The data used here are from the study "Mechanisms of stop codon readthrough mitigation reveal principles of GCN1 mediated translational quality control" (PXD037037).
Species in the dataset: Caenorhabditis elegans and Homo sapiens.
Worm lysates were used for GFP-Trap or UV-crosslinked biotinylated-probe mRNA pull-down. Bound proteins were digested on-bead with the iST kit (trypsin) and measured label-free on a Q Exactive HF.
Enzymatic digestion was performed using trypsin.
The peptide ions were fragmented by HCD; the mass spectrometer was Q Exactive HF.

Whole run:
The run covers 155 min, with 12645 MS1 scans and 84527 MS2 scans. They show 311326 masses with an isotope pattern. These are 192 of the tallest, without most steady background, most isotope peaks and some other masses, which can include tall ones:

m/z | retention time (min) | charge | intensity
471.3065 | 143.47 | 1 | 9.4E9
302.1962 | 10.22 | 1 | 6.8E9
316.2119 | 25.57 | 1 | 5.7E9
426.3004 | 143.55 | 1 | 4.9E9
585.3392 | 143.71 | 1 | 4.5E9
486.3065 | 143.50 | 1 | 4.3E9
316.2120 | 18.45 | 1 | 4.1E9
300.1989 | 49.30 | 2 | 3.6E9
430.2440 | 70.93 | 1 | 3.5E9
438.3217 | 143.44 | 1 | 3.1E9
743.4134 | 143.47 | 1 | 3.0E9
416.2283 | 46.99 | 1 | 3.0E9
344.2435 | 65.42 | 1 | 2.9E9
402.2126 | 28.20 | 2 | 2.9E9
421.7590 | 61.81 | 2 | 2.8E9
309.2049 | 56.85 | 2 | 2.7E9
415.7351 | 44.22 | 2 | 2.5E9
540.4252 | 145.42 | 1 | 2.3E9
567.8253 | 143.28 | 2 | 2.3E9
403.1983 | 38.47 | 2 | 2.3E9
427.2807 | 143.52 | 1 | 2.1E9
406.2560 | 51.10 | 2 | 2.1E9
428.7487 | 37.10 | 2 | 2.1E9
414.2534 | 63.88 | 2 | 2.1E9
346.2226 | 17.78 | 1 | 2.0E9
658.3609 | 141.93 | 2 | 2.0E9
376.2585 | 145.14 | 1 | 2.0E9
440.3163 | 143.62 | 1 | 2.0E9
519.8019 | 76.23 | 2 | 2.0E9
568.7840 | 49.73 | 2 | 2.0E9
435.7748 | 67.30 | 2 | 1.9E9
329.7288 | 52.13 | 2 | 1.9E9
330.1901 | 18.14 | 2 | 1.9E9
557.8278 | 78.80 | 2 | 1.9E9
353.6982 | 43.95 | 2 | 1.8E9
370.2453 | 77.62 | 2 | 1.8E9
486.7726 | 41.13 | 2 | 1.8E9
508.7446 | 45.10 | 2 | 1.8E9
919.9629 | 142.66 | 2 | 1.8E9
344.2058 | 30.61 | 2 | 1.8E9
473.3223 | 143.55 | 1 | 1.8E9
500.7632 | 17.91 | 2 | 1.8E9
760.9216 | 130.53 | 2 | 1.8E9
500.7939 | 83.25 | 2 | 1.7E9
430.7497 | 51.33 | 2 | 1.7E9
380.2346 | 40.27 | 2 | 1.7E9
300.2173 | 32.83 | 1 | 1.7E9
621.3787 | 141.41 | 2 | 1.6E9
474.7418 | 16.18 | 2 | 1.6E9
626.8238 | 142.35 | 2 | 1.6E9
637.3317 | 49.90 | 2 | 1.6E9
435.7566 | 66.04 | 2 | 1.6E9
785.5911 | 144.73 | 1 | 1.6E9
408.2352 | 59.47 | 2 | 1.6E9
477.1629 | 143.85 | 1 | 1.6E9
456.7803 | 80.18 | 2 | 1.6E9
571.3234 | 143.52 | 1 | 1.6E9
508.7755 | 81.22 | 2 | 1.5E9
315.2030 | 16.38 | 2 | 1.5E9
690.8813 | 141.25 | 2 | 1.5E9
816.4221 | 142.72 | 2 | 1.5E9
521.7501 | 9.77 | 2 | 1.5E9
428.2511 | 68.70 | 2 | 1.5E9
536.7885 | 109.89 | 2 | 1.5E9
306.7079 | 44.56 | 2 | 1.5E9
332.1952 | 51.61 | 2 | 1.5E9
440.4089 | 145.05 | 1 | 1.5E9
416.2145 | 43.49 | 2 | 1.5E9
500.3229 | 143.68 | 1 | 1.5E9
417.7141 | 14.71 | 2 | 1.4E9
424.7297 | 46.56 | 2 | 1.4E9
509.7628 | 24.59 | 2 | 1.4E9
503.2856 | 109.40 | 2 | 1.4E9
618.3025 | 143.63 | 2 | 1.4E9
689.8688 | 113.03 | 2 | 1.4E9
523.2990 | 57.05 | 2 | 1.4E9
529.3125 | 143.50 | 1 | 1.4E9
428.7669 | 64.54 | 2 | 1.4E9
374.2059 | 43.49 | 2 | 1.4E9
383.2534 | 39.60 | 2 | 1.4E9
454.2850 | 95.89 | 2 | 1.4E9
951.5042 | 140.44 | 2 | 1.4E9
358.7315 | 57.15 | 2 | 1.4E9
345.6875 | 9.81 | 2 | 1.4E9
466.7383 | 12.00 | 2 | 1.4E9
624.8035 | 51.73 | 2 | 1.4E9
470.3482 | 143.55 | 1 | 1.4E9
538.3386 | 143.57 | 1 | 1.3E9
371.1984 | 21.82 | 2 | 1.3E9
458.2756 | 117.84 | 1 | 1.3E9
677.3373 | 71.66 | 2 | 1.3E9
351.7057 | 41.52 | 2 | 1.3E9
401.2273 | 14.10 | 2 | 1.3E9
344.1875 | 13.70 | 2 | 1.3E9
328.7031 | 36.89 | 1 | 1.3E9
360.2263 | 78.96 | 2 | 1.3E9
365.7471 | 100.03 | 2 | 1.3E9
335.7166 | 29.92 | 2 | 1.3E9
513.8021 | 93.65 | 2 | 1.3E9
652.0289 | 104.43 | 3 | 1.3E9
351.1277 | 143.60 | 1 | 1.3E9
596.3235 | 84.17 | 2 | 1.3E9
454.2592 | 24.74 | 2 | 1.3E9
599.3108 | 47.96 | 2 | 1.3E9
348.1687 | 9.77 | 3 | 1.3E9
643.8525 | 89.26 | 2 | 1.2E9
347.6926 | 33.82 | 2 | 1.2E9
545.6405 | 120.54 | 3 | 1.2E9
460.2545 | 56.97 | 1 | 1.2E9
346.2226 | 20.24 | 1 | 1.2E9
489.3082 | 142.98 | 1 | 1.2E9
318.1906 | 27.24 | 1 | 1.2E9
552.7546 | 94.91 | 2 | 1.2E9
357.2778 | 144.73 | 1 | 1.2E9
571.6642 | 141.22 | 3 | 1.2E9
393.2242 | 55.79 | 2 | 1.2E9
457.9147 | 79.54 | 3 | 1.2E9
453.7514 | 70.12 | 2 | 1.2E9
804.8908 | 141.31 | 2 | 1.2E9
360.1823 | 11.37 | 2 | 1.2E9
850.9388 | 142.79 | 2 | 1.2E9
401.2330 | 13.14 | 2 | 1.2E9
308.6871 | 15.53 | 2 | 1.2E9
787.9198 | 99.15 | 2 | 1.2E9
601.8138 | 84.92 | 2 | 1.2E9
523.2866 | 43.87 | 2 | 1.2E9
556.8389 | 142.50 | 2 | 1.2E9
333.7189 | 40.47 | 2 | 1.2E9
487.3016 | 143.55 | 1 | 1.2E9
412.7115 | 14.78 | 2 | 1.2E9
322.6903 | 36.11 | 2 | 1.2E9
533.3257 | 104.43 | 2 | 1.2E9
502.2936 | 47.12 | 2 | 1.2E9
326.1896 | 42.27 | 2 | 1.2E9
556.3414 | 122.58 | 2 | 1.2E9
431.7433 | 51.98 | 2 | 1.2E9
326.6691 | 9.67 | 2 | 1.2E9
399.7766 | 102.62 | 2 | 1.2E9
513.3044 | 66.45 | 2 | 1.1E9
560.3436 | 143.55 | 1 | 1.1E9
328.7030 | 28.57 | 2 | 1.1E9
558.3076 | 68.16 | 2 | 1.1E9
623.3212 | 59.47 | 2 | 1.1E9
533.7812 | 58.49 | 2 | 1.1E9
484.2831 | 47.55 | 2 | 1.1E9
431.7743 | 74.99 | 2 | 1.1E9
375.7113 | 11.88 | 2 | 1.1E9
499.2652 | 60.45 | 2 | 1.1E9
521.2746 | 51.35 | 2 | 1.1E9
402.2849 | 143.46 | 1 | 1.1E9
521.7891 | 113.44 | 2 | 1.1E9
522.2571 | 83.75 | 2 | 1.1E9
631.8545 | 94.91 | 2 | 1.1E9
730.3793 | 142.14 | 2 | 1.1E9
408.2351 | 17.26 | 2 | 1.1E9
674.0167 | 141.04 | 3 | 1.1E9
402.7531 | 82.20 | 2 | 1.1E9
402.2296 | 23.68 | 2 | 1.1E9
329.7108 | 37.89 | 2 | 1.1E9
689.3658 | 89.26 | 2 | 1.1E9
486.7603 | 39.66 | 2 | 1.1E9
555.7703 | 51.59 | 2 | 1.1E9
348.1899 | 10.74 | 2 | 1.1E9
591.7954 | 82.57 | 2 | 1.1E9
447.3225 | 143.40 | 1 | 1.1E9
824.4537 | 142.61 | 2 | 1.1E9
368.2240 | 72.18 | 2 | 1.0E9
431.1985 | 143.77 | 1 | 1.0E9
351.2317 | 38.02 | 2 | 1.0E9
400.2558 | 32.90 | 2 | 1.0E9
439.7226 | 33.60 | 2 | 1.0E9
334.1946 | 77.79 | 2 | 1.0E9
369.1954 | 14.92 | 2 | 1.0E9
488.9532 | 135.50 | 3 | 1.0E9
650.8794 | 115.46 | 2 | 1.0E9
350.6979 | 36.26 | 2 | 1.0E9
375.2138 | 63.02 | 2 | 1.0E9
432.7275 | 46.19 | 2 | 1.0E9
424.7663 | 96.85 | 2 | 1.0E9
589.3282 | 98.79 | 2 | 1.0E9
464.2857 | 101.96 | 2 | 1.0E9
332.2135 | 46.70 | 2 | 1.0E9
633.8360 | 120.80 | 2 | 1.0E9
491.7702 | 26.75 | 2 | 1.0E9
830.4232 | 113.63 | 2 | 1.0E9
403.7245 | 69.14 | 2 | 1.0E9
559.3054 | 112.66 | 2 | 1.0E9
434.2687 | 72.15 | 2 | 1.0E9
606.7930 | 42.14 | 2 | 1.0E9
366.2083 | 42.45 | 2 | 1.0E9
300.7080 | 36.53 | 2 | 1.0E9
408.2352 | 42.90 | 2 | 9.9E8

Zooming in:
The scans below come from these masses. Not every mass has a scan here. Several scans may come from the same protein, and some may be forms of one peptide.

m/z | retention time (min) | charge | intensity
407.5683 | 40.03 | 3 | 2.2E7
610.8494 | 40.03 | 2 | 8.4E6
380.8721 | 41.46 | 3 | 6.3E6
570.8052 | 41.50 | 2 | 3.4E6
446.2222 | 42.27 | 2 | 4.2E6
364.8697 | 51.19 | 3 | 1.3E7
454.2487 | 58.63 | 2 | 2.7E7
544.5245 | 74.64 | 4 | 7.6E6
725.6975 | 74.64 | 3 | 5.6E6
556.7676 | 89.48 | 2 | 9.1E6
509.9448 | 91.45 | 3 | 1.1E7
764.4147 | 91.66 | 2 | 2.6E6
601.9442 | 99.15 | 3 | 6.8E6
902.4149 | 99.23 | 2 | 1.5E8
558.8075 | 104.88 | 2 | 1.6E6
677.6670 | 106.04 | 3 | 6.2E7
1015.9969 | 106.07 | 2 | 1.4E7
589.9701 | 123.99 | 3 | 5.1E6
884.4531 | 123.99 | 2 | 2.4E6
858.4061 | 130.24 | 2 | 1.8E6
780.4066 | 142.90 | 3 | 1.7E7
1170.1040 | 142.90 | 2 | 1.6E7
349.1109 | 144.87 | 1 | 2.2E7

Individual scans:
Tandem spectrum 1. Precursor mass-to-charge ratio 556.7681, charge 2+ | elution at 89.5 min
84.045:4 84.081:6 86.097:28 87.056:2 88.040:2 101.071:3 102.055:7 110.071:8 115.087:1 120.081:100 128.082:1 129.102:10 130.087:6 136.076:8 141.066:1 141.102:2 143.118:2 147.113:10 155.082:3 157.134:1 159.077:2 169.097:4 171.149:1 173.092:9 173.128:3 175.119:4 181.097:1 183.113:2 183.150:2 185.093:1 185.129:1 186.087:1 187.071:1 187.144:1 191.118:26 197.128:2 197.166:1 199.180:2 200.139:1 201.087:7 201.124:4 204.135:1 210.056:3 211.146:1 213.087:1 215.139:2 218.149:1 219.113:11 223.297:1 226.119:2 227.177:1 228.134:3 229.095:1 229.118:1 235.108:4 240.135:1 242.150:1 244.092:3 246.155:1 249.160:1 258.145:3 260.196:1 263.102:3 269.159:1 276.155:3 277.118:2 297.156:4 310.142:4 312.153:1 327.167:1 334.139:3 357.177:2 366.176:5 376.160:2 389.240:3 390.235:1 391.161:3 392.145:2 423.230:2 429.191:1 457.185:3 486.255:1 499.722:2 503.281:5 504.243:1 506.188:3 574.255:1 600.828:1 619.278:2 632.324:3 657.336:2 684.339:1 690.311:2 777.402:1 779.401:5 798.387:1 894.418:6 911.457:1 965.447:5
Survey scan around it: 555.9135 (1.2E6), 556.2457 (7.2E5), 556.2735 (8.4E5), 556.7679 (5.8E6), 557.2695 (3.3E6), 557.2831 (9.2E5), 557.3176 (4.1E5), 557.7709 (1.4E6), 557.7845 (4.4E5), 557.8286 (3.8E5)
Suggested sequence: FADFENLEK
Reliability: 99%
Source protein: dolichyl-phosphate beta-glucosyltransferase (algn-5, Q8WSL9)
Assignments: 84.045 immonium E-H2O, 84.081 immonium K-NH3, 86.097 immonium L/I, 87.056 immonium N, 88.040 immonium D, 102.055 immonium E, 120.081 immonium F, 129.102 y1-H2O, 130.087 y1-NH3, 147.113 y1, 159.077 int(AD-CO), 187.071 int(AD), 191.118 a2, 200.139 int(NL-CO), 219.113 b2, 228.134 int(NL), 235.108 int(DF-CO), 244.092 int(EN), 258.145 y2-H2O, 263.102 int(DF), 276.155 y2, 277.118 int(FE), 334.139 b3, 357.177 int(ENL), 389.240 y3, 391.161 int(FEN), 392.145 int(DFE), 486.255 y4-NH3, 503.281 y4, 504.243 int(FENL), 506.188 int(DFEN), 632.324 y5, 779.401 y6, 894.418 y7, 965.447 y8

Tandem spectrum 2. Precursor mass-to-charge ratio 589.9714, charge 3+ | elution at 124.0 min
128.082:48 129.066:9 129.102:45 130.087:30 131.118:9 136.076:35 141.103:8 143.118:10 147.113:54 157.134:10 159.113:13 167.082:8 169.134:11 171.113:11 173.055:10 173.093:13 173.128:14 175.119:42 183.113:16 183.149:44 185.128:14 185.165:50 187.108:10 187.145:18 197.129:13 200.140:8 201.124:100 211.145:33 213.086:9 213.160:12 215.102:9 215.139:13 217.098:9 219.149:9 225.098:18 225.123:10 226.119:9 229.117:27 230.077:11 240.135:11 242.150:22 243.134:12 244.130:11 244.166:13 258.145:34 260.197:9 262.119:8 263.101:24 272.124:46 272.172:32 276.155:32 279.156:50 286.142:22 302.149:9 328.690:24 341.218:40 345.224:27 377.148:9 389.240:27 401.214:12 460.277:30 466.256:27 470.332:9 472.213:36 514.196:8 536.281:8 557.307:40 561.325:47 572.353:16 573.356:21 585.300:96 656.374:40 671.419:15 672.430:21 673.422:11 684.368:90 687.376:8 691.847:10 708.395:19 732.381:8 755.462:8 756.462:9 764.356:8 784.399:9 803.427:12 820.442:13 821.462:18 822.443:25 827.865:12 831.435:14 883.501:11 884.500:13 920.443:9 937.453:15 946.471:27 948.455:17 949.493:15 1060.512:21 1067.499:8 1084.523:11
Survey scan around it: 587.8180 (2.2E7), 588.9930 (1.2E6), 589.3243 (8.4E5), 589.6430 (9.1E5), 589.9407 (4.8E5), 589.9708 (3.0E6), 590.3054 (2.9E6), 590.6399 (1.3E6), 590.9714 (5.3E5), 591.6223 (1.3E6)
Suggested sequence: ADREIVFDNFTALEK
Reliability: 99%
Source protein: Acyl-CoA dehydrogenase family member 11 (acdh-11, Q9XWZ2)
Assignments: 129.102 y1-H2O, 130.087 y1-NH3, 147.113 y1, 258.145 y2-H2O, 276.155 y2, 377.148 int(FDN), 389.240 y3, 460.277 y4, 472.213 b4, 557.307 a5, 561.325 y5, 585.300 b5, 656.374 a6, 684.368 b6, 708.395 y6, 822.443 y7, 831.435 b7, 920.443 y8-NH3, 937.453 y8, 946.471 b8, 1060.512 b9, 1067.499 y9-NH3, 1084.523 y9

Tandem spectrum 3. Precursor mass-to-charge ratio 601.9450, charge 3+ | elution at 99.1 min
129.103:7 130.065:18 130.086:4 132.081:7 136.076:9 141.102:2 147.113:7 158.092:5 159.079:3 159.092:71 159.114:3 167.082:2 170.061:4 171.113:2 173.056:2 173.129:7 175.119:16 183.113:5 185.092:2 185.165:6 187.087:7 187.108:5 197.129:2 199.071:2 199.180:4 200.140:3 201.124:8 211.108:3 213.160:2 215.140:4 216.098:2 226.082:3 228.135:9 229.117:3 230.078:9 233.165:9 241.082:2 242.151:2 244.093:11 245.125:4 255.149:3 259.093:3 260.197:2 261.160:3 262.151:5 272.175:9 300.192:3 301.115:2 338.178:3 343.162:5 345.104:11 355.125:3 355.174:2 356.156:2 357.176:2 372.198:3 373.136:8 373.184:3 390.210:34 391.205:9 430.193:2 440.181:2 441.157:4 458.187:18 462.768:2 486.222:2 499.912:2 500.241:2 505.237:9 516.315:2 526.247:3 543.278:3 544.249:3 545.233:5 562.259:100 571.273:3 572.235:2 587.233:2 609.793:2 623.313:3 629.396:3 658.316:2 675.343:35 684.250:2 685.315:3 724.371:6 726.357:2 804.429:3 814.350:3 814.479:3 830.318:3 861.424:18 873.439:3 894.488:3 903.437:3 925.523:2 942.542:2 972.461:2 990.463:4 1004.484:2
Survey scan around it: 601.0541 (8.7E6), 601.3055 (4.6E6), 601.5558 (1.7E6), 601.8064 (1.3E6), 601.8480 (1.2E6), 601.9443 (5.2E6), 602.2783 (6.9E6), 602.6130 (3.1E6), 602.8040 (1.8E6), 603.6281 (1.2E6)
Suggested sequence: INDDINEEWIGDQSR
Reliability: 99%
Source protein: NADH-ubiquinone oxidoreductase 75 kDa subunit, mitochondrial (nuo-5, Q9N4Y8)
Assignments: 158.092 y1-NH3, 159.092 immonium W, 171.113 int(IG), 173.056 int(GD), 175.119 y1, 200.140 a2, 201.124 int(DI-CO), 211.108 b2-NH3, 216.098 int(QS), 226.082 int(NE-H2O), 228.135 b2, 229.117 int(DI), 230.078 int(ND), 241.082 int(EE-H2O), 244.093 int(NE), 245.125 y2-NH3, 259.093 int(EE), 262.151 y2, 301.115 int(GDQ), 338.178 y6++, 343.162 b3, 345.104 int(NDD), 355.125 int(NEE-H2O), 357.176 int(INE), 372.198 y3-H2O, 373.136 int(NEE), 373.184 y3-NH3, 390.210 y3, 430.193 a4, 440.181 b4-H2O, 458.187 b4, 486.222 int(INEE), 505.237 y4, 543.278 a5, 544.249 y5-H2O, 545.233 y5-NH3, 562.259 y5, 571.273 b5, 658.316 y6-NH3, 675.343 y6, 685.315 b6, 861.424 y7, 972.461 y8-H2O, 990.463 y8
Probable second peptide in the scan: FLQNAIQQLK (2+, m/z 601.85): 147.113 y1, 260.197 y2, 261.160 b2, 516.315 y4, 629.396 y5, 814.479 y7, 942.542 y8

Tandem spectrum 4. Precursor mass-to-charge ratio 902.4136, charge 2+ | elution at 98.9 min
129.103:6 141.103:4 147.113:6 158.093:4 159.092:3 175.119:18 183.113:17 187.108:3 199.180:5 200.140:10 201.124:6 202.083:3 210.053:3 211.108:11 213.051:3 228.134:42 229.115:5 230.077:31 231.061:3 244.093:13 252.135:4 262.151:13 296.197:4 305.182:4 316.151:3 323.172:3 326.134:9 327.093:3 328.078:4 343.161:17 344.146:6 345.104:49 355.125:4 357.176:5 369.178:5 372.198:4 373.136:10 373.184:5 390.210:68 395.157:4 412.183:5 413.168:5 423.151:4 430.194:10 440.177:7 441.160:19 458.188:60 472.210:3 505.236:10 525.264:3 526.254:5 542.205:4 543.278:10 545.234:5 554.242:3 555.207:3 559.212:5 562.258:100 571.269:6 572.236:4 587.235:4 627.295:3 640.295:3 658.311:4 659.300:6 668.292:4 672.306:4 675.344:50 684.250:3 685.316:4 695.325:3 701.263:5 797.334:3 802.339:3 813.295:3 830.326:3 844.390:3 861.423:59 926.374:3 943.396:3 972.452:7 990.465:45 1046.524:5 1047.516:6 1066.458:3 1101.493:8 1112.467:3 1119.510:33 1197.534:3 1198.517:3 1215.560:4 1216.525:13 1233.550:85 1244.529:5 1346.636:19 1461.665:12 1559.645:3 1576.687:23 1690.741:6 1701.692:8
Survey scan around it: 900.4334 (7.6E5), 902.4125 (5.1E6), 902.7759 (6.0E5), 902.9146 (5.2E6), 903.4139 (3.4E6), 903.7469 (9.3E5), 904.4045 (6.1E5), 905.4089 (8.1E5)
Same neutral mass as scan 3, in a different charge state and at about the same time. Recurring here: that scan's y1, y2, y3, y4, y5, y6, y7 and y8.
Suggested sequence: INDDINEEWIGDQSR
Reliability: 99%
Source protein: NADH-ubiquinone oxidoreductase 75 kDa subunit, mitochondrial (nuo-5, Q9N4Y8)
Assignments: 158.093 y1-NH3, 159.092 immonium W, 175.119 y1, 200.140 a2, 202.083 int(ND-CO), 211.108 b2-NH3, 228.134 b2, 230.077 int(ND), 231.061 int(DD), 244.093 int(NE), 262.151 y2, 326.134 b3-NH3, 343.161 b3, 344.146 int(DDI), 345.104 int(NDD), 355.125 int(NEE-H2O), 357.176 int(INE), 372.198 y3-H2O, 373.136 int(NEE), 373.184 y3-NH3, 390.210 y3, 430.194 a4, 440.177 b4-H2O, 441.160 b4-NH3, 458.188 b4, 505.236 y4, 543.278 a5, 545.234 y5-NH3, 554.242 b5-NH3, 559.212 int(NEEW), 562.258 y5, 571.269 b5, 658.311 y6-NH3, 668.292 b6-NH3, 675.344 y6, 685.316 b6, 797.334 b7-NH3, 844.390 y7-NH3, 861.423 y7, 926.374 b8-NH3, 943.396 b8, 972.452 y8-H2O, 990.465 y8, 1101.493 y9-H2O, 1119.510 y9, 1216.525 y10-NH3, 1233.550 y10, 1346.636 y11, 1461.665 y12, 1576.687 y13, 1690.741 y14

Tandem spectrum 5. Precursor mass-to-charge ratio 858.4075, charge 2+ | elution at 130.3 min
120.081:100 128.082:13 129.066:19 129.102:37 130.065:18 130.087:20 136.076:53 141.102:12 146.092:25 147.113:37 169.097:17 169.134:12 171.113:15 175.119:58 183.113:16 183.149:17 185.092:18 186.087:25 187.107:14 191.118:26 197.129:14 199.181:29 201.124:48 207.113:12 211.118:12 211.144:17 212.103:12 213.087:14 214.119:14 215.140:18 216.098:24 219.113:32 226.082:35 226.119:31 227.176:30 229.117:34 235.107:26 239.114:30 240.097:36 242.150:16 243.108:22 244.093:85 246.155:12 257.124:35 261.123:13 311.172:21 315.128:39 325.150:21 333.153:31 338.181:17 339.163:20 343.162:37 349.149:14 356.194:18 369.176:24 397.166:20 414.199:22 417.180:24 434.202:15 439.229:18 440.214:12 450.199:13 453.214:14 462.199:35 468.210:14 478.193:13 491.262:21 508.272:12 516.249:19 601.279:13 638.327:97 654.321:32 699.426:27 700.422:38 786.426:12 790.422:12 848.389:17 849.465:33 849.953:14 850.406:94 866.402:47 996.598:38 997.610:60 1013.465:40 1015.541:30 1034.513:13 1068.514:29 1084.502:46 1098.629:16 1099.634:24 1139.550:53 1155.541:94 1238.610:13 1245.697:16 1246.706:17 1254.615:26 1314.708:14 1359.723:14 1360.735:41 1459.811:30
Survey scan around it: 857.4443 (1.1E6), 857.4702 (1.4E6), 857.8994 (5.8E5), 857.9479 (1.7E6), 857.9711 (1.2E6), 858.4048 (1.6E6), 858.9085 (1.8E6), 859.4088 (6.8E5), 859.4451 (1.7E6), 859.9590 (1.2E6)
Suggested sequence: FANEVAAFP(ox)DFGTTGR
Reliability: 70%
Not ruled out: another sequence or form (30%)
Source protein: NADH-ubiquinone oxidoreductase 75 kDa subunit, mitochondrial (nuo-5, Q9N4Y8), if the peptide is right
Assignments: 120.081 immonium F, 175.119 y1, 191.118 a2, 219.113 b2, 242.150 int(VAA), 315.128 int(ANE), 325.150 int(NEV-H2O), 333.153 b3, 343.162 int(NEV), 414.199 int(ANEV), 434.202 a4, 462.199 b4, 491.262 y5, 638.327 y6, 848.389 y8-H2O, 850.406 b8, 866.402 y8, 1013.465 y9, 1084.502 y10, 1155.541 y11, 1254.615 y12

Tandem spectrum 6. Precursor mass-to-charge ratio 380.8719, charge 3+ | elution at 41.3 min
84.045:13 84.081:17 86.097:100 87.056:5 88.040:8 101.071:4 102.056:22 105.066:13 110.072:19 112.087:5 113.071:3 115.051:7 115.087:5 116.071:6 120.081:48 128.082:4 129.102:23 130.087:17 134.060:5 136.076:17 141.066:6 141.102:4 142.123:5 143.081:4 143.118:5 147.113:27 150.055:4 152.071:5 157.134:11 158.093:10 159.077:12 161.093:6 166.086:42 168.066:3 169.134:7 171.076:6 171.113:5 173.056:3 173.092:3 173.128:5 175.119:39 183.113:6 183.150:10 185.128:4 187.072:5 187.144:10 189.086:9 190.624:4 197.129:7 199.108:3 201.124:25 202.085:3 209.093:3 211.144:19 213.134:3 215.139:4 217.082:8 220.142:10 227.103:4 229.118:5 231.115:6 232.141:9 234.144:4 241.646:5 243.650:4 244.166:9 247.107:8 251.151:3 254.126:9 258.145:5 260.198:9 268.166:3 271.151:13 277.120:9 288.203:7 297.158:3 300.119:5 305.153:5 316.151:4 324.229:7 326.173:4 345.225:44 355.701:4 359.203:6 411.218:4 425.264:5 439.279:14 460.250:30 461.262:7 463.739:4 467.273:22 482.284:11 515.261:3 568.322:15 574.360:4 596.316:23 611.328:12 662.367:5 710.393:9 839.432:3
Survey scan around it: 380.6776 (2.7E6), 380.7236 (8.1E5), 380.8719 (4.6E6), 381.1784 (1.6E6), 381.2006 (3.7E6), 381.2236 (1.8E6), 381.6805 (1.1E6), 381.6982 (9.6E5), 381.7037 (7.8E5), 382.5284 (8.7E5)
Suggested sequence: ITSEVEHLGR
Reliability: 99%
Source protein: Acyl-CoA dehydrogenase family member 11 (acdh-11, Q9XWZ2)
Assignments: 84.045 immonium E-H2O, 86.097 immonium L/I, 102.056 immonium E, 110.072 immonium H, 112.087 immonium R-NH3, 158.093 y1-NH3, 175.119 y1, 187.144 a2, 197.129 b2-H2O, 215.139 b2, 232.141 y2, 241.646 y4++, 297.158 y5-H2O++, 316.151 int(SEV), 345.225 y3, 355.701 y6++, 411.218 y7-H2O++, 463.739 y8++, 482.284 y4, 611.328 y5, 710.393 y6, 839.432 y7

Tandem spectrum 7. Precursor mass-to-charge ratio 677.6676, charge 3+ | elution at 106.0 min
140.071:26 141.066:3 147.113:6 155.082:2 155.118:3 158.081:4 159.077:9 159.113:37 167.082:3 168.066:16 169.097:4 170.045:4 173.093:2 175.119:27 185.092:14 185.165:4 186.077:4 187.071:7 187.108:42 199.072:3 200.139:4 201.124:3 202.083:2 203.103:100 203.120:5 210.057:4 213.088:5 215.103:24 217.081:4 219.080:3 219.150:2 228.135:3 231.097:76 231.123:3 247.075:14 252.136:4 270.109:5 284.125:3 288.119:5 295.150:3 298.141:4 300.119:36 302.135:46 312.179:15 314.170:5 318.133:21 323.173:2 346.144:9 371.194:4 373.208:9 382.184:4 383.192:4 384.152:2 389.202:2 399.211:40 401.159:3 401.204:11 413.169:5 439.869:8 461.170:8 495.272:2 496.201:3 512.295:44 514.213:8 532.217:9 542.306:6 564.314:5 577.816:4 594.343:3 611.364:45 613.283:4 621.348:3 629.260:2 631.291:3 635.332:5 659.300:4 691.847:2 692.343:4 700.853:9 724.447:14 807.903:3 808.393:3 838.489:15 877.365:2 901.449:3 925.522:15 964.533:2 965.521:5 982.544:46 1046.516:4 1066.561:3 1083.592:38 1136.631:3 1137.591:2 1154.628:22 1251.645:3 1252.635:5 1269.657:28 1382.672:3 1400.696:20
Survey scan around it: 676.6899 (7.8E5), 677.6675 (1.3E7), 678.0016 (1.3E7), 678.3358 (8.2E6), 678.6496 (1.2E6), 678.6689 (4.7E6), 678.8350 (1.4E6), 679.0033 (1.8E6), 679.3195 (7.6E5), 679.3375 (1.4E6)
Suggested sequence: TESVDVMDATGSNIVLSHR
Reliability: 99%
Source protein: NADH-ubiquinone oxidoreductase 75 kDa subunit, mitochondrial (nuo-5, Q9N4Y8)
Assignments: 141.066 int(TG-H2O), 155.082 int(AT-H2O), 159.077 int(TG), 159.113 int(SV-CO), 169.097 int(SV-H2O), 173.093 int(AT), 175.119 y1, 187.071 int(DA), 187.108 int(SV), 199.072 int(ES-H2O), 200.139 int(NI-CO), 201.124 int(LS), 202.083 int(SN), 203.103 a2, 213.088 b2-H2O, 215.103 int(VD), 217.081 int(ES), 219.080 int(MD-CO), 228.135 int(NI), 231.097 b2, 247.075 int(MD), 270.109 int(DAT-H2O), 284.125 int(SVD-H2O), 288.119 int(DAT), 295.150 y2-NH3, 300.119 b3-H2O, 302.135 int(SVD), 312.179 y2, 314.170 int(VDV), 318.133 b3, 346.144 int(DVM), 382.184 y3-NH3, 399.211 y3, 401.204 int(SVDV), 461.170 int(DVMD), 495.272 y4-NH3, 512.295 y4, 514.213 b5-H2O, 577.816 y11++, 594.343 y5-NH3, 611.364 y5, 613.283 b6-H2O, 631.291 b6, 635.332 y12++, 691.847 y13-H2O++, 692.343 y13-NH3++, 700.853 y13++, 724.447 y6, 807.903 y15++, 838.489 y7, 877.365 b8, 925.522 y8, 964.533 y9-H2O, 965.521 y9-NH3, 982.544 y9, 1066.561 y10-NH3, 1083.592 y10, 1154.628 y11, 1251.645 y12-H2O, 1252.635 y12-NH3, 1269.657 y12, 1400.696 y13

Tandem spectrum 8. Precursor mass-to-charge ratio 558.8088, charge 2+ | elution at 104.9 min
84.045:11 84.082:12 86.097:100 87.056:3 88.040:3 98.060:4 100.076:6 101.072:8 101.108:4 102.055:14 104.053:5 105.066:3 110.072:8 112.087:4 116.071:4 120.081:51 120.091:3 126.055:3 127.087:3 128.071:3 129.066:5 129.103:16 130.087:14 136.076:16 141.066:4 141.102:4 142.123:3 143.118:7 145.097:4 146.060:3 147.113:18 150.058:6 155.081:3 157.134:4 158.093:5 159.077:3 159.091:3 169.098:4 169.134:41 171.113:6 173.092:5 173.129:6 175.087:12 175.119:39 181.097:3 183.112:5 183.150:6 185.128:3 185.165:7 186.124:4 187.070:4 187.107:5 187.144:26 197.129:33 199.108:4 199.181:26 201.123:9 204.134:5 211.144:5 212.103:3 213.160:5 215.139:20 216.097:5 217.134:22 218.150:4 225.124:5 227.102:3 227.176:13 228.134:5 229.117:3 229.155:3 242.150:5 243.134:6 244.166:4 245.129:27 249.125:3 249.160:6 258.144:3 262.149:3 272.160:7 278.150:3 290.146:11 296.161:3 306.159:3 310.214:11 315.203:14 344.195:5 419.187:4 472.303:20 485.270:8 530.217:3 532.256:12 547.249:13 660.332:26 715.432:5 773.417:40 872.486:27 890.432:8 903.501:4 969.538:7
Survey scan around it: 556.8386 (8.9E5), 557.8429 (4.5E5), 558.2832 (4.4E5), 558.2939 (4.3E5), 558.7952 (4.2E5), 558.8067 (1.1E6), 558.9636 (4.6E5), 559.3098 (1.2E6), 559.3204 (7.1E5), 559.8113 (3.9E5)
Suggested sequence: FPVLLQEDR
Reliability: 99%
Source protein: dolichyl-phosphate beta-glucosyltransferase (algn-5, Q8WSL9)
Assignments: 84.045 immonium E-H2O, 86.097 immonium L/I, 88.040 immonium D, 101.072 immonium Q, 102.055 immonium E, 112.087 immonium R-NH3, 120.081 immonium F, 158.093 y1-NH3, 175.119 y1, 217.134 a2, 245.129 b2, 290.146 y2, 310.214 int(PVL), 344.195 b3, 419.187 y3, 485.270 y8++, 530.217 y4-NH3, 547.249 y4, 660.332 y5, 773.417 y6, 872.486 y7, 969.538 y8

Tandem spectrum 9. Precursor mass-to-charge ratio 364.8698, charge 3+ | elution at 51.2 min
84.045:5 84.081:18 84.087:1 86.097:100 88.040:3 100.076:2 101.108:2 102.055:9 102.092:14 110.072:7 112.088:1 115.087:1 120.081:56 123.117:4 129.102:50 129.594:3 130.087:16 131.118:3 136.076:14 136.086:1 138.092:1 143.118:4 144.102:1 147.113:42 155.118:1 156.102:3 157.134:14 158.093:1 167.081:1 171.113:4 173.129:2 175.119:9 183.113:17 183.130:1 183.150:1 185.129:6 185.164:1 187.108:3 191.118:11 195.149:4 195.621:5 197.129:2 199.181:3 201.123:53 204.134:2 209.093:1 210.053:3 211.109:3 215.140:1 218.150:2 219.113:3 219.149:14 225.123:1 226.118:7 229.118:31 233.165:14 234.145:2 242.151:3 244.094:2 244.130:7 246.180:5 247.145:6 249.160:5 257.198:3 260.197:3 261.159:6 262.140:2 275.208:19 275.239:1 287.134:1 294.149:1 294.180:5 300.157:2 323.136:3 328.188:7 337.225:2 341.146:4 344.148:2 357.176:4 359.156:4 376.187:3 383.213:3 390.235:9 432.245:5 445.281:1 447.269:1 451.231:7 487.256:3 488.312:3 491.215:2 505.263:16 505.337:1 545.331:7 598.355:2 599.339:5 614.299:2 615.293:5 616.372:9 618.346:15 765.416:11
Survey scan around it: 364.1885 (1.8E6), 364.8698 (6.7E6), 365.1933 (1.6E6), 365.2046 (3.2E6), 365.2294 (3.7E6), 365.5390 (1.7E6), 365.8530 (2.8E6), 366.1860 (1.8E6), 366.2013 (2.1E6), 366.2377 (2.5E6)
Suggested sequence: VEVFIDDKK
Reliability: 99%
Source protein: NADH-ubiquinone oxidoreductase 75 kDa subunit, mitochondrial (nuo-5, Q9N4Y8)
Assignments: 84.045 immonium E-H2O, 84.081 immonium K-NH3, 86.097 immonium L/I, 88.040 immonium D, 101.108 immonium K, 102.055 immonium E, 120.081 immonium F, 129.102 y1-H2O, 129.594 y2-NH3++, 130.087 y1-NH3, 147.113 y1, 187.108 y3-NH3++, 195.621 y3++, 201.123 a2, 211.109 b2-H2O, 219.149 int(VF-CO), 229.118 b2, 233.165 int(FI-CO), 244.130 y4-H2O++, 247.145 int(VF), 257.198 y2-H2O, 261.159 int(FI), 275.208 y2, 328.188 b3, 344.148 int(IDD), 359.156 int(DDK), 376.187 int(EVF), 383.213 y6++, 390.235 y3, 487.256 y4-H2O, 491.215 int(FIDD), 505.263 y4, 618.346 y5, 765.416 y6

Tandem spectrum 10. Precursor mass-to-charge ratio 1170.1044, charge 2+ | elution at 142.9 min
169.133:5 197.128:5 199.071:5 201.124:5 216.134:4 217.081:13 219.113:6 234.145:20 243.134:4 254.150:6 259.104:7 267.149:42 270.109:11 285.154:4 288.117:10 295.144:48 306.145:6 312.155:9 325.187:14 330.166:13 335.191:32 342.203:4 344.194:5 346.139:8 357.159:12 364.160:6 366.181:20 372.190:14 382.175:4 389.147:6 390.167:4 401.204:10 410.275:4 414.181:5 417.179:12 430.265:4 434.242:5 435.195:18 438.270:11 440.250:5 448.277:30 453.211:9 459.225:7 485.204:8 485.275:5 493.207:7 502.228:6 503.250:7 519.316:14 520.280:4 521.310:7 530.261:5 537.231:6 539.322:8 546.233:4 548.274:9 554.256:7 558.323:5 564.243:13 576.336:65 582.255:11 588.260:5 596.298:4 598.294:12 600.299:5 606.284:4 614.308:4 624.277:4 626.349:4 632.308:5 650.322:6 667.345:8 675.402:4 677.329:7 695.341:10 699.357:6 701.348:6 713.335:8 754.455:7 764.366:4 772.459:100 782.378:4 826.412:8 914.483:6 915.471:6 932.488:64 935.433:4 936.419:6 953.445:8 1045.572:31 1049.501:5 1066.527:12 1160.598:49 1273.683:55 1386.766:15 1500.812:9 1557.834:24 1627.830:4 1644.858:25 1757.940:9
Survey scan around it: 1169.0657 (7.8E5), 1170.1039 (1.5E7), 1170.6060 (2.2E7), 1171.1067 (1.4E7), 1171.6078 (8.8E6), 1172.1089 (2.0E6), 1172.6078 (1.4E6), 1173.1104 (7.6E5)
Suggested sequence: FFASELSGNIIDIC(cam)PVGALTSK
Reliability: 99%
Source protein: NADH-ubiquinone oxidoreductase 75 kDa subunit, mitochondrial (nuo-5, Q9N4Y8)
Assignments: 169.133 int(PV-CO), 197.128 int(PV), 199.071 int(SE-H2O), 201.124 int(LS), 216.134 y2-H2O, 217.081 int(SE), 219.113 int(FA), 234.145 y2, 243.134 int(EL), 254.150 int(PVG), 259.104 int(SGN), 267.149 a2, 270.109 int(ASE-H2O), 285.154 int(GNI), 288.117 int(ASE), 295.144 b2, 306.145 int(FAS), 312.155 int(SEL-H2O), 325.187 int(PVGA), 330.166 int(SEL), 335.191 y3, 342.203 int(IID), 357.159 int(C(cam)PV), 366.181 b3, 372.190 int(LSGN), 389.147 int(DIC(cam)), 401.204 int(ASEL), 414.181 int(C(cam)PVG), 430.265 y4-H2O, 438.270 int(PVGAL), 448.277 y4, 453.211 b4, 519.316 y5, 539.322 int(PVGALT), 558.323 y6-H2O, 564.243 b5-H2O, 576.336 y6, 582.255 b5, 667.345 a6, 675.402 y7, 677.329 b6-H2O, 695.341 b6, 764.366 b7-H2O, 772.459 y8, 782.378 b7, 914.483 y9-H2O, 915.471 y9-NH3, 932.488 y9, 935.433 b9-H2O, 936.419 b9-NH3, 953.445 b9, 1045.572 y10, 1049.501 b10-NH3, 1066.527 b10, 1160.598 y11, 1273.683 y12, 1386.766 y13, 1500.812 y14, 1557.834 y15, 1627.830 y16-NH3, 1644.858 y16, 1757.940 y17

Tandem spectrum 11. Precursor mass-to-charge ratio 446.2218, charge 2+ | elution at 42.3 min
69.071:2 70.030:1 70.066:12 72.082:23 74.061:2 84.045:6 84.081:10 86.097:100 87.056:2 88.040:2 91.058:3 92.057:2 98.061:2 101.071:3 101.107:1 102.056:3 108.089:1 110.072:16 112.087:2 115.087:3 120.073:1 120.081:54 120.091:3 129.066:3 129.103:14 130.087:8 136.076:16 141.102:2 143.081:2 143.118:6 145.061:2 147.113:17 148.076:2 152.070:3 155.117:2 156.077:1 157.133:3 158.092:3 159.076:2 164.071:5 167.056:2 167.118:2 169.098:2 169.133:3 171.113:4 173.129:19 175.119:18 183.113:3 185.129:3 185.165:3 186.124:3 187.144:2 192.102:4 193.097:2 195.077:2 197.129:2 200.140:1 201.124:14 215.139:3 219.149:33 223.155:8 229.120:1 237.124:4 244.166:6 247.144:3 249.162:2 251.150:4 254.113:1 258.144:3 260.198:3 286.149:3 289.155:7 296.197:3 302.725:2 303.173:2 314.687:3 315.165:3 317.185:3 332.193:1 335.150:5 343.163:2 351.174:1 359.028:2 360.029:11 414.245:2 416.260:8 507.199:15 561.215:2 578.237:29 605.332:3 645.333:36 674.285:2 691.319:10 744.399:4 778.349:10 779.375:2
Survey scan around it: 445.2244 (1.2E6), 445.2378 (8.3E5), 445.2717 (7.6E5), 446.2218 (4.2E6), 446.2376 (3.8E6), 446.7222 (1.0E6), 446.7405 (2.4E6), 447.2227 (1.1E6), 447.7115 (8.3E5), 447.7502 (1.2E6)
Suggested sequence: LSIAGN(deam)C(cam)R
Reliability: 95%
Source protein: NADH-ubiquinone oxidoreductase 75 kDa subunit, mitochondrial (nuo-5, Q9N4Y8)
Assignments: 86.097 immonium L/I, 112.087 immonium R-NH3, 158.092 y1-NH3, 173.129 a2, 175.119 y1, 183.113 b2-H2O, 201.124 b2, 296.197 b3-H2O, 335.150 y2, 507.199 y4, 561.215 y5-NH3, 578.237 y5, 691.319 y6, 778.349 y7

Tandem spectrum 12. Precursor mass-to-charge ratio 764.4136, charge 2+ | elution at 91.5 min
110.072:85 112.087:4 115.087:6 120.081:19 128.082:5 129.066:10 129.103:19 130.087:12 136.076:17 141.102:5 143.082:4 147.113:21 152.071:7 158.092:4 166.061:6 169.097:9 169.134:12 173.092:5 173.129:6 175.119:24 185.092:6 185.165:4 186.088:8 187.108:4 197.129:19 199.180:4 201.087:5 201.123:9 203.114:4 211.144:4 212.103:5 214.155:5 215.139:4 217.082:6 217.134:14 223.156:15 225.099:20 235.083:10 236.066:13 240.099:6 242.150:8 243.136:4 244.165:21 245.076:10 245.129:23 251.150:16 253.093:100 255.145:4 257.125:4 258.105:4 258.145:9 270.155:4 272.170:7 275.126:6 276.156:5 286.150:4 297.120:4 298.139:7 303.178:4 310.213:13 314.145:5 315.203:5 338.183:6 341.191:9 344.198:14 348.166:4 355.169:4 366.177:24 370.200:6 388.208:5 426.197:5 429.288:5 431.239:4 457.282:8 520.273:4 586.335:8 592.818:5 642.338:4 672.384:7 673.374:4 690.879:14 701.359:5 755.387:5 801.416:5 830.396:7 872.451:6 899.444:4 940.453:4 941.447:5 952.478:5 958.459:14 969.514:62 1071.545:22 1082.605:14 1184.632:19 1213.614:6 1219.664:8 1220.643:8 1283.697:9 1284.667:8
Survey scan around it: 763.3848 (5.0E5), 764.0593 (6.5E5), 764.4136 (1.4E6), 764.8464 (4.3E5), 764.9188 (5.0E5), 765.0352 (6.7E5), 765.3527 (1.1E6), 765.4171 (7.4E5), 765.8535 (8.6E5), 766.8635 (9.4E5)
Relative to scan 8, this peptide measures about 411.21 Da heavier. Shared peaks include that scan's b2 and b3. Moved by the same mass: scan 8's y1 to 586.335 (y5 here), y2 to 701.359 (y6 here), y3 to 830.396 (y7 here), y4 to 958.459 (y8 here), y5 to 1071.545 (y9 here).
Suggested sequence: FPVLLQEDRDAPK
Reliability: 99%
Source protein: dolichyl-phosphate beta-glucosyltransferase (algn-5, Q8WSL9)
Assignments: 112.087 immonium R-NH3, 120.081 immonium F, 129.103 y1-H2O, 130.087 y1-NH3, 147.113 y1, 217.134 a2, 244.165 y2, 245.129 b2, 310.213 int(PVL), 315.203 y3, 344.198 b3, 429.288 a4, 457.282 b4, 586.335 y5, 592.818 y10++, 690.879 y12++, 701.359 y6, 830.396 y7, 940.453 y8-H2O, 958.459 y8, 1071.545 y9, 1184.632 y10, 1213.614 b10, 1283.697 y11, 1284.667 b11

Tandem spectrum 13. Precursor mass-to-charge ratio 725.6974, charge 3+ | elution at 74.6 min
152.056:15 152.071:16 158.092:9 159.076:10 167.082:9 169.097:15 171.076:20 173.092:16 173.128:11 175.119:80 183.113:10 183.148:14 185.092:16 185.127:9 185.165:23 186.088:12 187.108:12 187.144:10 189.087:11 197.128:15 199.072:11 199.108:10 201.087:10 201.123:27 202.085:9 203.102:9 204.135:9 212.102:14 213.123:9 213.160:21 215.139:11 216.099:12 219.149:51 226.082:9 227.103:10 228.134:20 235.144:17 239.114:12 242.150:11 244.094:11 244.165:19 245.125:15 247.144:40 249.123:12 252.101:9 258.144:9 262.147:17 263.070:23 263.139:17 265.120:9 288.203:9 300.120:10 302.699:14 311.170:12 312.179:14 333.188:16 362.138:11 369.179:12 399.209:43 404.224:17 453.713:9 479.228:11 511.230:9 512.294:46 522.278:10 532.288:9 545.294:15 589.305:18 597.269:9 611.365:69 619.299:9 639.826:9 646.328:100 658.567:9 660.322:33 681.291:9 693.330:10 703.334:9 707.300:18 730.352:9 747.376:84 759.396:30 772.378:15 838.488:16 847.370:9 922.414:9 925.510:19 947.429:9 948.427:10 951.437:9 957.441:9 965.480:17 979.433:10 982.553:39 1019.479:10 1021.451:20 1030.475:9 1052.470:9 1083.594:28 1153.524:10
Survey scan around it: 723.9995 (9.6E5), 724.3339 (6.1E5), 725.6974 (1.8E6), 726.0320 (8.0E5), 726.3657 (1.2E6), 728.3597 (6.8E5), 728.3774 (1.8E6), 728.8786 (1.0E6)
Relative to scan 7, this peptide measures about 144.09 Da heavier. The peaks in common include scan 7's y1, y2, y3, y4, y5, y7, y9 and y10. Moved by the same mass: that scan's b8 to 1021.451 (b9 here).
Suggested sequence: KTESVDVM(ox)DATGSNIVLSHR
Reliability: 99%
Source protein: NADH-ubiquinone oxidoreductase 75 kDa subunit, mitochondrial (nuo-5, Q9N4Y8)
Assignments: 158.092 y1-NH3, 175.119 y1, 213.123 b2-NH3, 312.179 y2, 362.138 int(DVM(ox)), 399.209 y3, 453.713 b8++, 511.230 b9++, 512.294 y4, 545.294 b5, 597.269 b11++, 611.365 y5, 660.322 b6, 759.396 b7, 838.488 y7, 982.553 y9, 1021.451 b9, 1083.594 y10

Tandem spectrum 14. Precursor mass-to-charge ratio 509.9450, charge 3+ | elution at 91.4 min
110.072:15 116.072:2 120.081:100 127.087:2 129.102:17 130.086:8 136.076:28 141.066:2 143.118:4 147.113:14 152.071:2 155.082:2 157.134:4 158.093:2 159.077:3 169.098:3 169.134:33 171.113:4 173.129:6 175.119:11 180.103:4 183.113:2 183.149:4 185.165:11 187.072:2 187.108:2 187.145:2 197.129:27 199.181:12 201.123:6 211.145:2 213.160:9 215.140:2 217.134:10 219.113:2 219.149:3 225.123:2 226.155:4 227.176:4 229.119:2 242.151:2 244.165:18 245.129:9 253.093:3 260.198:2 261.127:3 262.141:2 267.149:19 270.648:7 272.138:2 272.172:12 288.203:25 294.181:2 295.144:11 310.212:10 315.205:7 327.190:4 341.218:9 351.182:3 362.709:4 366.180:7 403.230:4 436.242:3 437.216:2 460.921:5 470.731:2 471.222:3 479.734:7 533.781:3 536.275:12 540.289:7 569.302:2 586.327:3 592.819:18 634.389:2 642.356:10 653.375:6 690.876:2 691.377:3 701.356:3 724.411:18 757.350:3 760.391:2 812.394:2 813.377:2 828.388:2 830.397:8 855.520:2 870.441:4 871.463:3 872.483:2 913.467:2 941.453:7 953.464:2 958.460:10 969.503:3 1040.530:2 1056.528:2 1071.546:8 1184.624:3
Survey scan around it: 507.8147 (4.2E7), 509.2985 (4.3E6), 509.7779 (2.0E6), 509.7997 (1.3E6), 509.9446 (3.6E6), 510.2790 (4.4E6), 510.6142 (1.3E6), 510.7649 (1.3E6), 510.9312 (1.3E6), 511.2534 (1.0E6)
Same neutral mass as scan 12, at another charge and at about the same time. Recurring here: that scan's y5, y6, y7, y8, y9, y10, y10++ and y12++.
Suggested sequence: FPVLLQEDRDAPK
Reliability: 99%
Source protein: dolichyl-phosphate beta-glucosyltransferase (algn-5, Q8WSL9)
Assignments: 120.081 immonium F, 129.102 y1-H2O, 130.086 y1-NH3, 147.113 y1, 217.134 a2, 226.155 y2-H2O, 244.165 y2, 245.129 b2, 310.212 int(PVL), 315.205 y3, 351.182 y6++, 460.921 y12+++, 470.731 y8-H2O++, 471.222 y8-NH3++, 479.734 y8++, 536.275 y9++, 569.302 y5-NH3, 586.327 y5, 592.819 y10++, 642.356 y11++, 690.876 y12++, 691.377 y12++ isotope, 701.356 y6, 812.394 y7-H2O, 813.377 y7-NH3, 830.397 y7, 958.460 y8, 1071.546 y9, 1184.624 y10

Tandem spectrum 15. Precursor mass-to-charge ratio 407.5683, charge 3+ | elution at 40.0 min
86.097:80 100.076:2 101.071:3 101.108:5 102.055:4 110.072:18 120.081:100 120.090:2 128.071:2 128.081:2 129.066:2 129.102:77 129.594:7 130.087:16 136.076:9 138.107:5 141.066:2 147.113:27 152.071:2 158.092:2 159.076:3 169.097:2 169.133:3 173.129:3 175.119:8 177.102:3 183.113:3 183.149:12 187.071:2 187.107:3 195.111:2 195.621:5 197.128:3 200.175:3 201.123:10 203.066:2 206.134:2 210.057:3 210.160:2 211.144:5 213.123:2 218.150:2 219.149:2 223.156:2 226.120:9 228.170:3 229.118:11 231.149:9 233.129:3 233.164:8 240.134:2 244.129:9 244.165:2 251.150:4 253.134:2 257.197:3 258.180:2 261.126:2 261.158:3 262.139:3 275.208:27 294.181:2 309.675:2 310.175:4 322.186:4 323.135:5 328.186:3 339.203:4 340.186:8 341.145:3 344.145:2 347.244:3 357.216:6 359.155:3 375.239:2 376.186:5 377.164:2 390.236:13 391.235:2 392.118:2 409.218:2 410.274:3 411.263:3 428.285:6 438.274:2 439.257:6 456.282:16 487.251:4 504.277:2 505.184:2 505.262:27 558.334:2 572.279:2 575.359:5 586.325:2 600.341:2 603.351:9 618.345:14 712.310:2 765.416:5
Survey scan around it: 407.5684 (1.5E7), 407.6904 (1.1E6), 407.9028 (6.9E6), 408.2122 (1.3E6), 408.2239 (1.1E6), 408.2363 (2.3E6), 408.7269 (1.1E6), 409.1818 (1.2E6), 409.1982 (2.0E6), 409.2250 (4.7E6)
Compared with scan 9, the neutral mass is about 128.10 Da heavier. Recurring here: that scan's y1, y2, y3, y3++, y4, y5 and y6. Moved by the same mass: that scan's b2 to 357.216 (b3 here), b3 to 456.282 (b4 here).
Suggested sequence: KVEVFIDDKK
Reliability: 99%
Source protein: NADH-ubiquinone oxidoreductase 75 kDa subunit, mitochondrial (nuo-5, Q9N4Y8)
Assignments: 86.097 immonium L/I, 101.108 a1, 102.055 immonium E, 120.081 immonium F, 129.102 y1-H2O, 129.594 y2-NH3++, 130.087 y1-NH3, 138.107 y2++, 147.113 y1, 187.107 y3-NH3++, 195.621 y3++, 200.175 a2, 201.123 int(VE-CO), 210.160 b2-H2O, 211.144 b2-NH3, 228.170 b2, 229.118 int(VE), 233.164 int(FI-CO), 244.129 y4-H2O++, 253.134 y4++, 257.197 y2-H2O, 258.180 y2-NH3, 261.158 int(FI), 275.208 y2, 309.675 y5++, 310.175 int(VEV-H2O), 328.186 int(VEV), 339.203 b3-H2O, 340.186 b3-NH3, 344.145 int(IDD), 357.216 b3, 359.155 int(DDK), 376.186 int(EVF), 390.236 y3, 428.285 a4, 438.274 b4-H2O, 439.257 b4-NH3, 456.282 b4, 487.251 y4-H2O, 505.262 y4, 575.359 a5, 586.325 b5-NH3, 600.341 y5-H2O, 603.351 b5, 618.345 y5, 765.416 y6

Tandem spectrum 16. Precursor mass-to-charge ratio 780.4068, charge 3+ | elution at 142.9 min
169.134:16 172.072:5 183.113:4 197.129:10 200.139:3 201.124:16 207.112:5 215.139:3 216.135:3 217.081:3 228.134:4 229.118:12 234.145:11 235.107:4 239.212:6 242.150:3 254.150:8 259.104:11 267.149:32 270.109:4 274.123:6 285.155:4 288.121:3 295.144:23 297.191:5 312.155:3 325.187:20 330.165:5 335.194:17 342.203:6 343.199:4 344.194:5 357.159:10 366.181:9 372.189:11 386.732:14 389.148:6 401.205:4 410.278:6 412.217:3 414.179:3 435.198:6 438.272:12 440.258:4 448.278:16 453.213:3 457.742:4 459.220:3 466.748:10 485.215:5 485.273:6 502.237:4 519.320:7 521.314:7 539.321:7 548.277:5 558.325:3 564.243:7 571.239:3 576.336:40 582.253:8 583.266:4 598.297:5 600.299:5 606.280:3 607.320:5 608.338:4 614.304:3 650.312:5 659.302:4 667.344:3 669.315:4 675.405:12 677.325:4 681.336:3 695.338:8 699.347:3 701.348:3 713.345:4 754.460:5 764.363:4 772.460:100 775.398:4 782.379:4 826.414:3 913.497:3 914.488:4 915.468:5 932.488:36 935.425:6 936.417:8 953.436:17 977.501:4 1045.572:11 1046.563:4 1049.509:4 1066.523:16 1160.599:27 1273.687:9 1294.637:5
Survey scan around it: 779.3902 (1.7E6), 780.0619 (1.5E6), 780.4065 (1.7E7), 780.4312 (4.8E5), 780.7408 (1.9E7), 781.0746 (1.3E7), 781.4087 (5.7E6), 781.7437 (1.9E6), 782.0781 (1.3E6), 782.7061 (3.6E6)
The same neutral mass as scan 10, in a different charge state and at about the same time. The peaks in common include that scan's y5, y6, y7, y8, y9, y10, y11 and y12.
Suggested sequence: FFASELSGNIIDIC(cam)PVGALTSK
Reliability: 99%
Source protein: NADH-ubiquinone oxidoreductase 75 kDa subunit, mitochondrial (nuo-5, Q9N4Y8)
Assignments: 169.134 int(PV-CO), 172.072 int(GN), 183.113 int(LS-H2O), 197.129 int(PV), 200.139 int(NI-CO), 201.124 int(LS), 215.139 int(LT), 216.135 y2-H2O, 217.081 int(SE), 228.134 int(NI), 229.118 int(ID), 234.145 y2, 242.150 int(GAL), 254.150 int(PVG), 259.104 int(SGN), 267.149 a2, 270.109 int(ASE-H2O), 274.123 int(IC(cam)), 285.155 int(GNI), 288.121 int(ASE), 295.144 b2, 312.155 int(SEL-H2O), 325.187 int(PVGA), 330.165 int(SEL), 335.194 y3, 342.203 int(IID), 343.199 int(GALT), 357.159 int(C(cam)PV), 366.181 b3, 372.189 int(LSGN), 386.732 y8++, 389.148 int(DIC(cam)), 401.205 int(ASEL), 414.179 int(C(cam)PVG), 435.198 b4-H2O, 438.272 int(PVGAL), 448.278 y4, 453.213 b4, 457.742 y9-H2O++, 466.748 y9++, 502.237 int(IDIC(cam)), 519.320 y5, 539.321 int(PVGALT), 558.325 y6-H2O, 564.243 b5-H2O, 576.336 y6, 582.253 b5, 667.344 a6, 675.405 y7, 677.325 b6-H2O, 695.338 b6, 764.363 b7-H2O, 772.460 y8, 782.379 b7, 915.468 y9-NH3, 932.488 y9, 935.425 b9-H2O, 936.417 b9-NH3, 953.436 b9, 1045.572 y10, 1066.523 b10, 1160.599 y11, 1273.687 y12, 1294.637 b12

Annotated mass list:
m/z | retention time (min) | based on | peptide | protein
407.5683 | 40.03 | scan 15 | KVEVFIDDKK | nuo-5
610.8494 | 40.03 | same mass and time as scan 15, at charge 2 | KVEVFIDDKK | nuo-5
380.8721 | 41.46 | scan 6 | ITSEVEHLGR | acdh-11
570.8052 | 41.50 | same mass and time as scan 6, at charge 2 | ITSEVEHLGR | acdh-11
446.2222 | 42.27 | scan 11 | LSIAGN(deam)C(cam)R | nuo-5
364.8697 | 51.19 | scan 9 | VEVFIDDKK | nuo-5
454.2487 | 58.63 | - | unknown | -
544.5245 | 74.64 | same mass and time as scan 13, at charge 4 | KTESVDVM(ox)DATGSNIVLSHR | nuo-5
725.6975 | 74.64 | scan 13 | KTESVDVM(ox)DATGSNIVLSHR | nuo-5
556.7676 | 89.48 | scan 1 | FADFENLEK | algn-5
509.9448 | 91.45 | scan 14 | FPVLLQEDRDAPK | algn-5
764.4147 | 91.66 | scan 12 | FPVLLQEDRDAPK | algn-5
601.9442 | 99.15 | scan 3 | INDDINEEWIGDQSR | nuo-5
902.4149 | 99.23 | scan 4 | INDDINEEWIGDQSR | nuo-5
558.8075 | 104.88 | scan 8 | FPVLLQEDR | algn-5
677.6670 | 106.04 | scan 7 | TESVDVMDATGSNIVLSHR | nuo-5
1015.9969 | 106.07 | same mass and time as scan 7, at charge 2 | TESVDVMDATGSNIVLSHR | nuo-5
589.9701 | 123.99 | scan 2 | ADREIVFDNFTALEK | acdh-11
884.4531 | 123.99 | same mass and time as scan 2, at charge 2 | ADREIVFDNFTALEK | acdh-11
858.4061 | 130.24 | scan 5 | FANEVAAFP(ox)DFGTTGR (uncertain) | nuo-5, if the peptide is right
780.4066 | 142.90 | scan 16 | FFASELSGNIIDIC(cam)PVGALTSK | nuo-5
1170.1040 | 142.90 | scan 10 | FFASELSGNIIDIC(cam)PVGALTSK | nuo-5
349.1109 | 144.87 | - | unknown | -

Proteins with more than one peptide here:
- Scans 1, 8, 12 and 14: 3 peptides of dolichyl-phosphate beta-glucosyltransferase (algn-5, Q8WSL9). These scans cover residues 62-74 and 184-192 of its 339 residues.
- Scans 2 and 6: 2 peptides of Acyl-CoA dehydrogenase family member 11 (acdh-11, Q9XWZ2). These scans cover residues 79-88 and 600-614 of its 617 residues.
- Scans 3, 4, 7, 9, 10, 11, 13, 15 and 16: 7 peptides of NADH-ubiquinone oxidoreductase 75 kDa subunit, mitochondrial (nuo-5, Q9N4Y8). These scans cover residues 31-40, 69-76, 216-237, 250-269 and 280-294 of its 729 residues. Scan 5 may belong here too.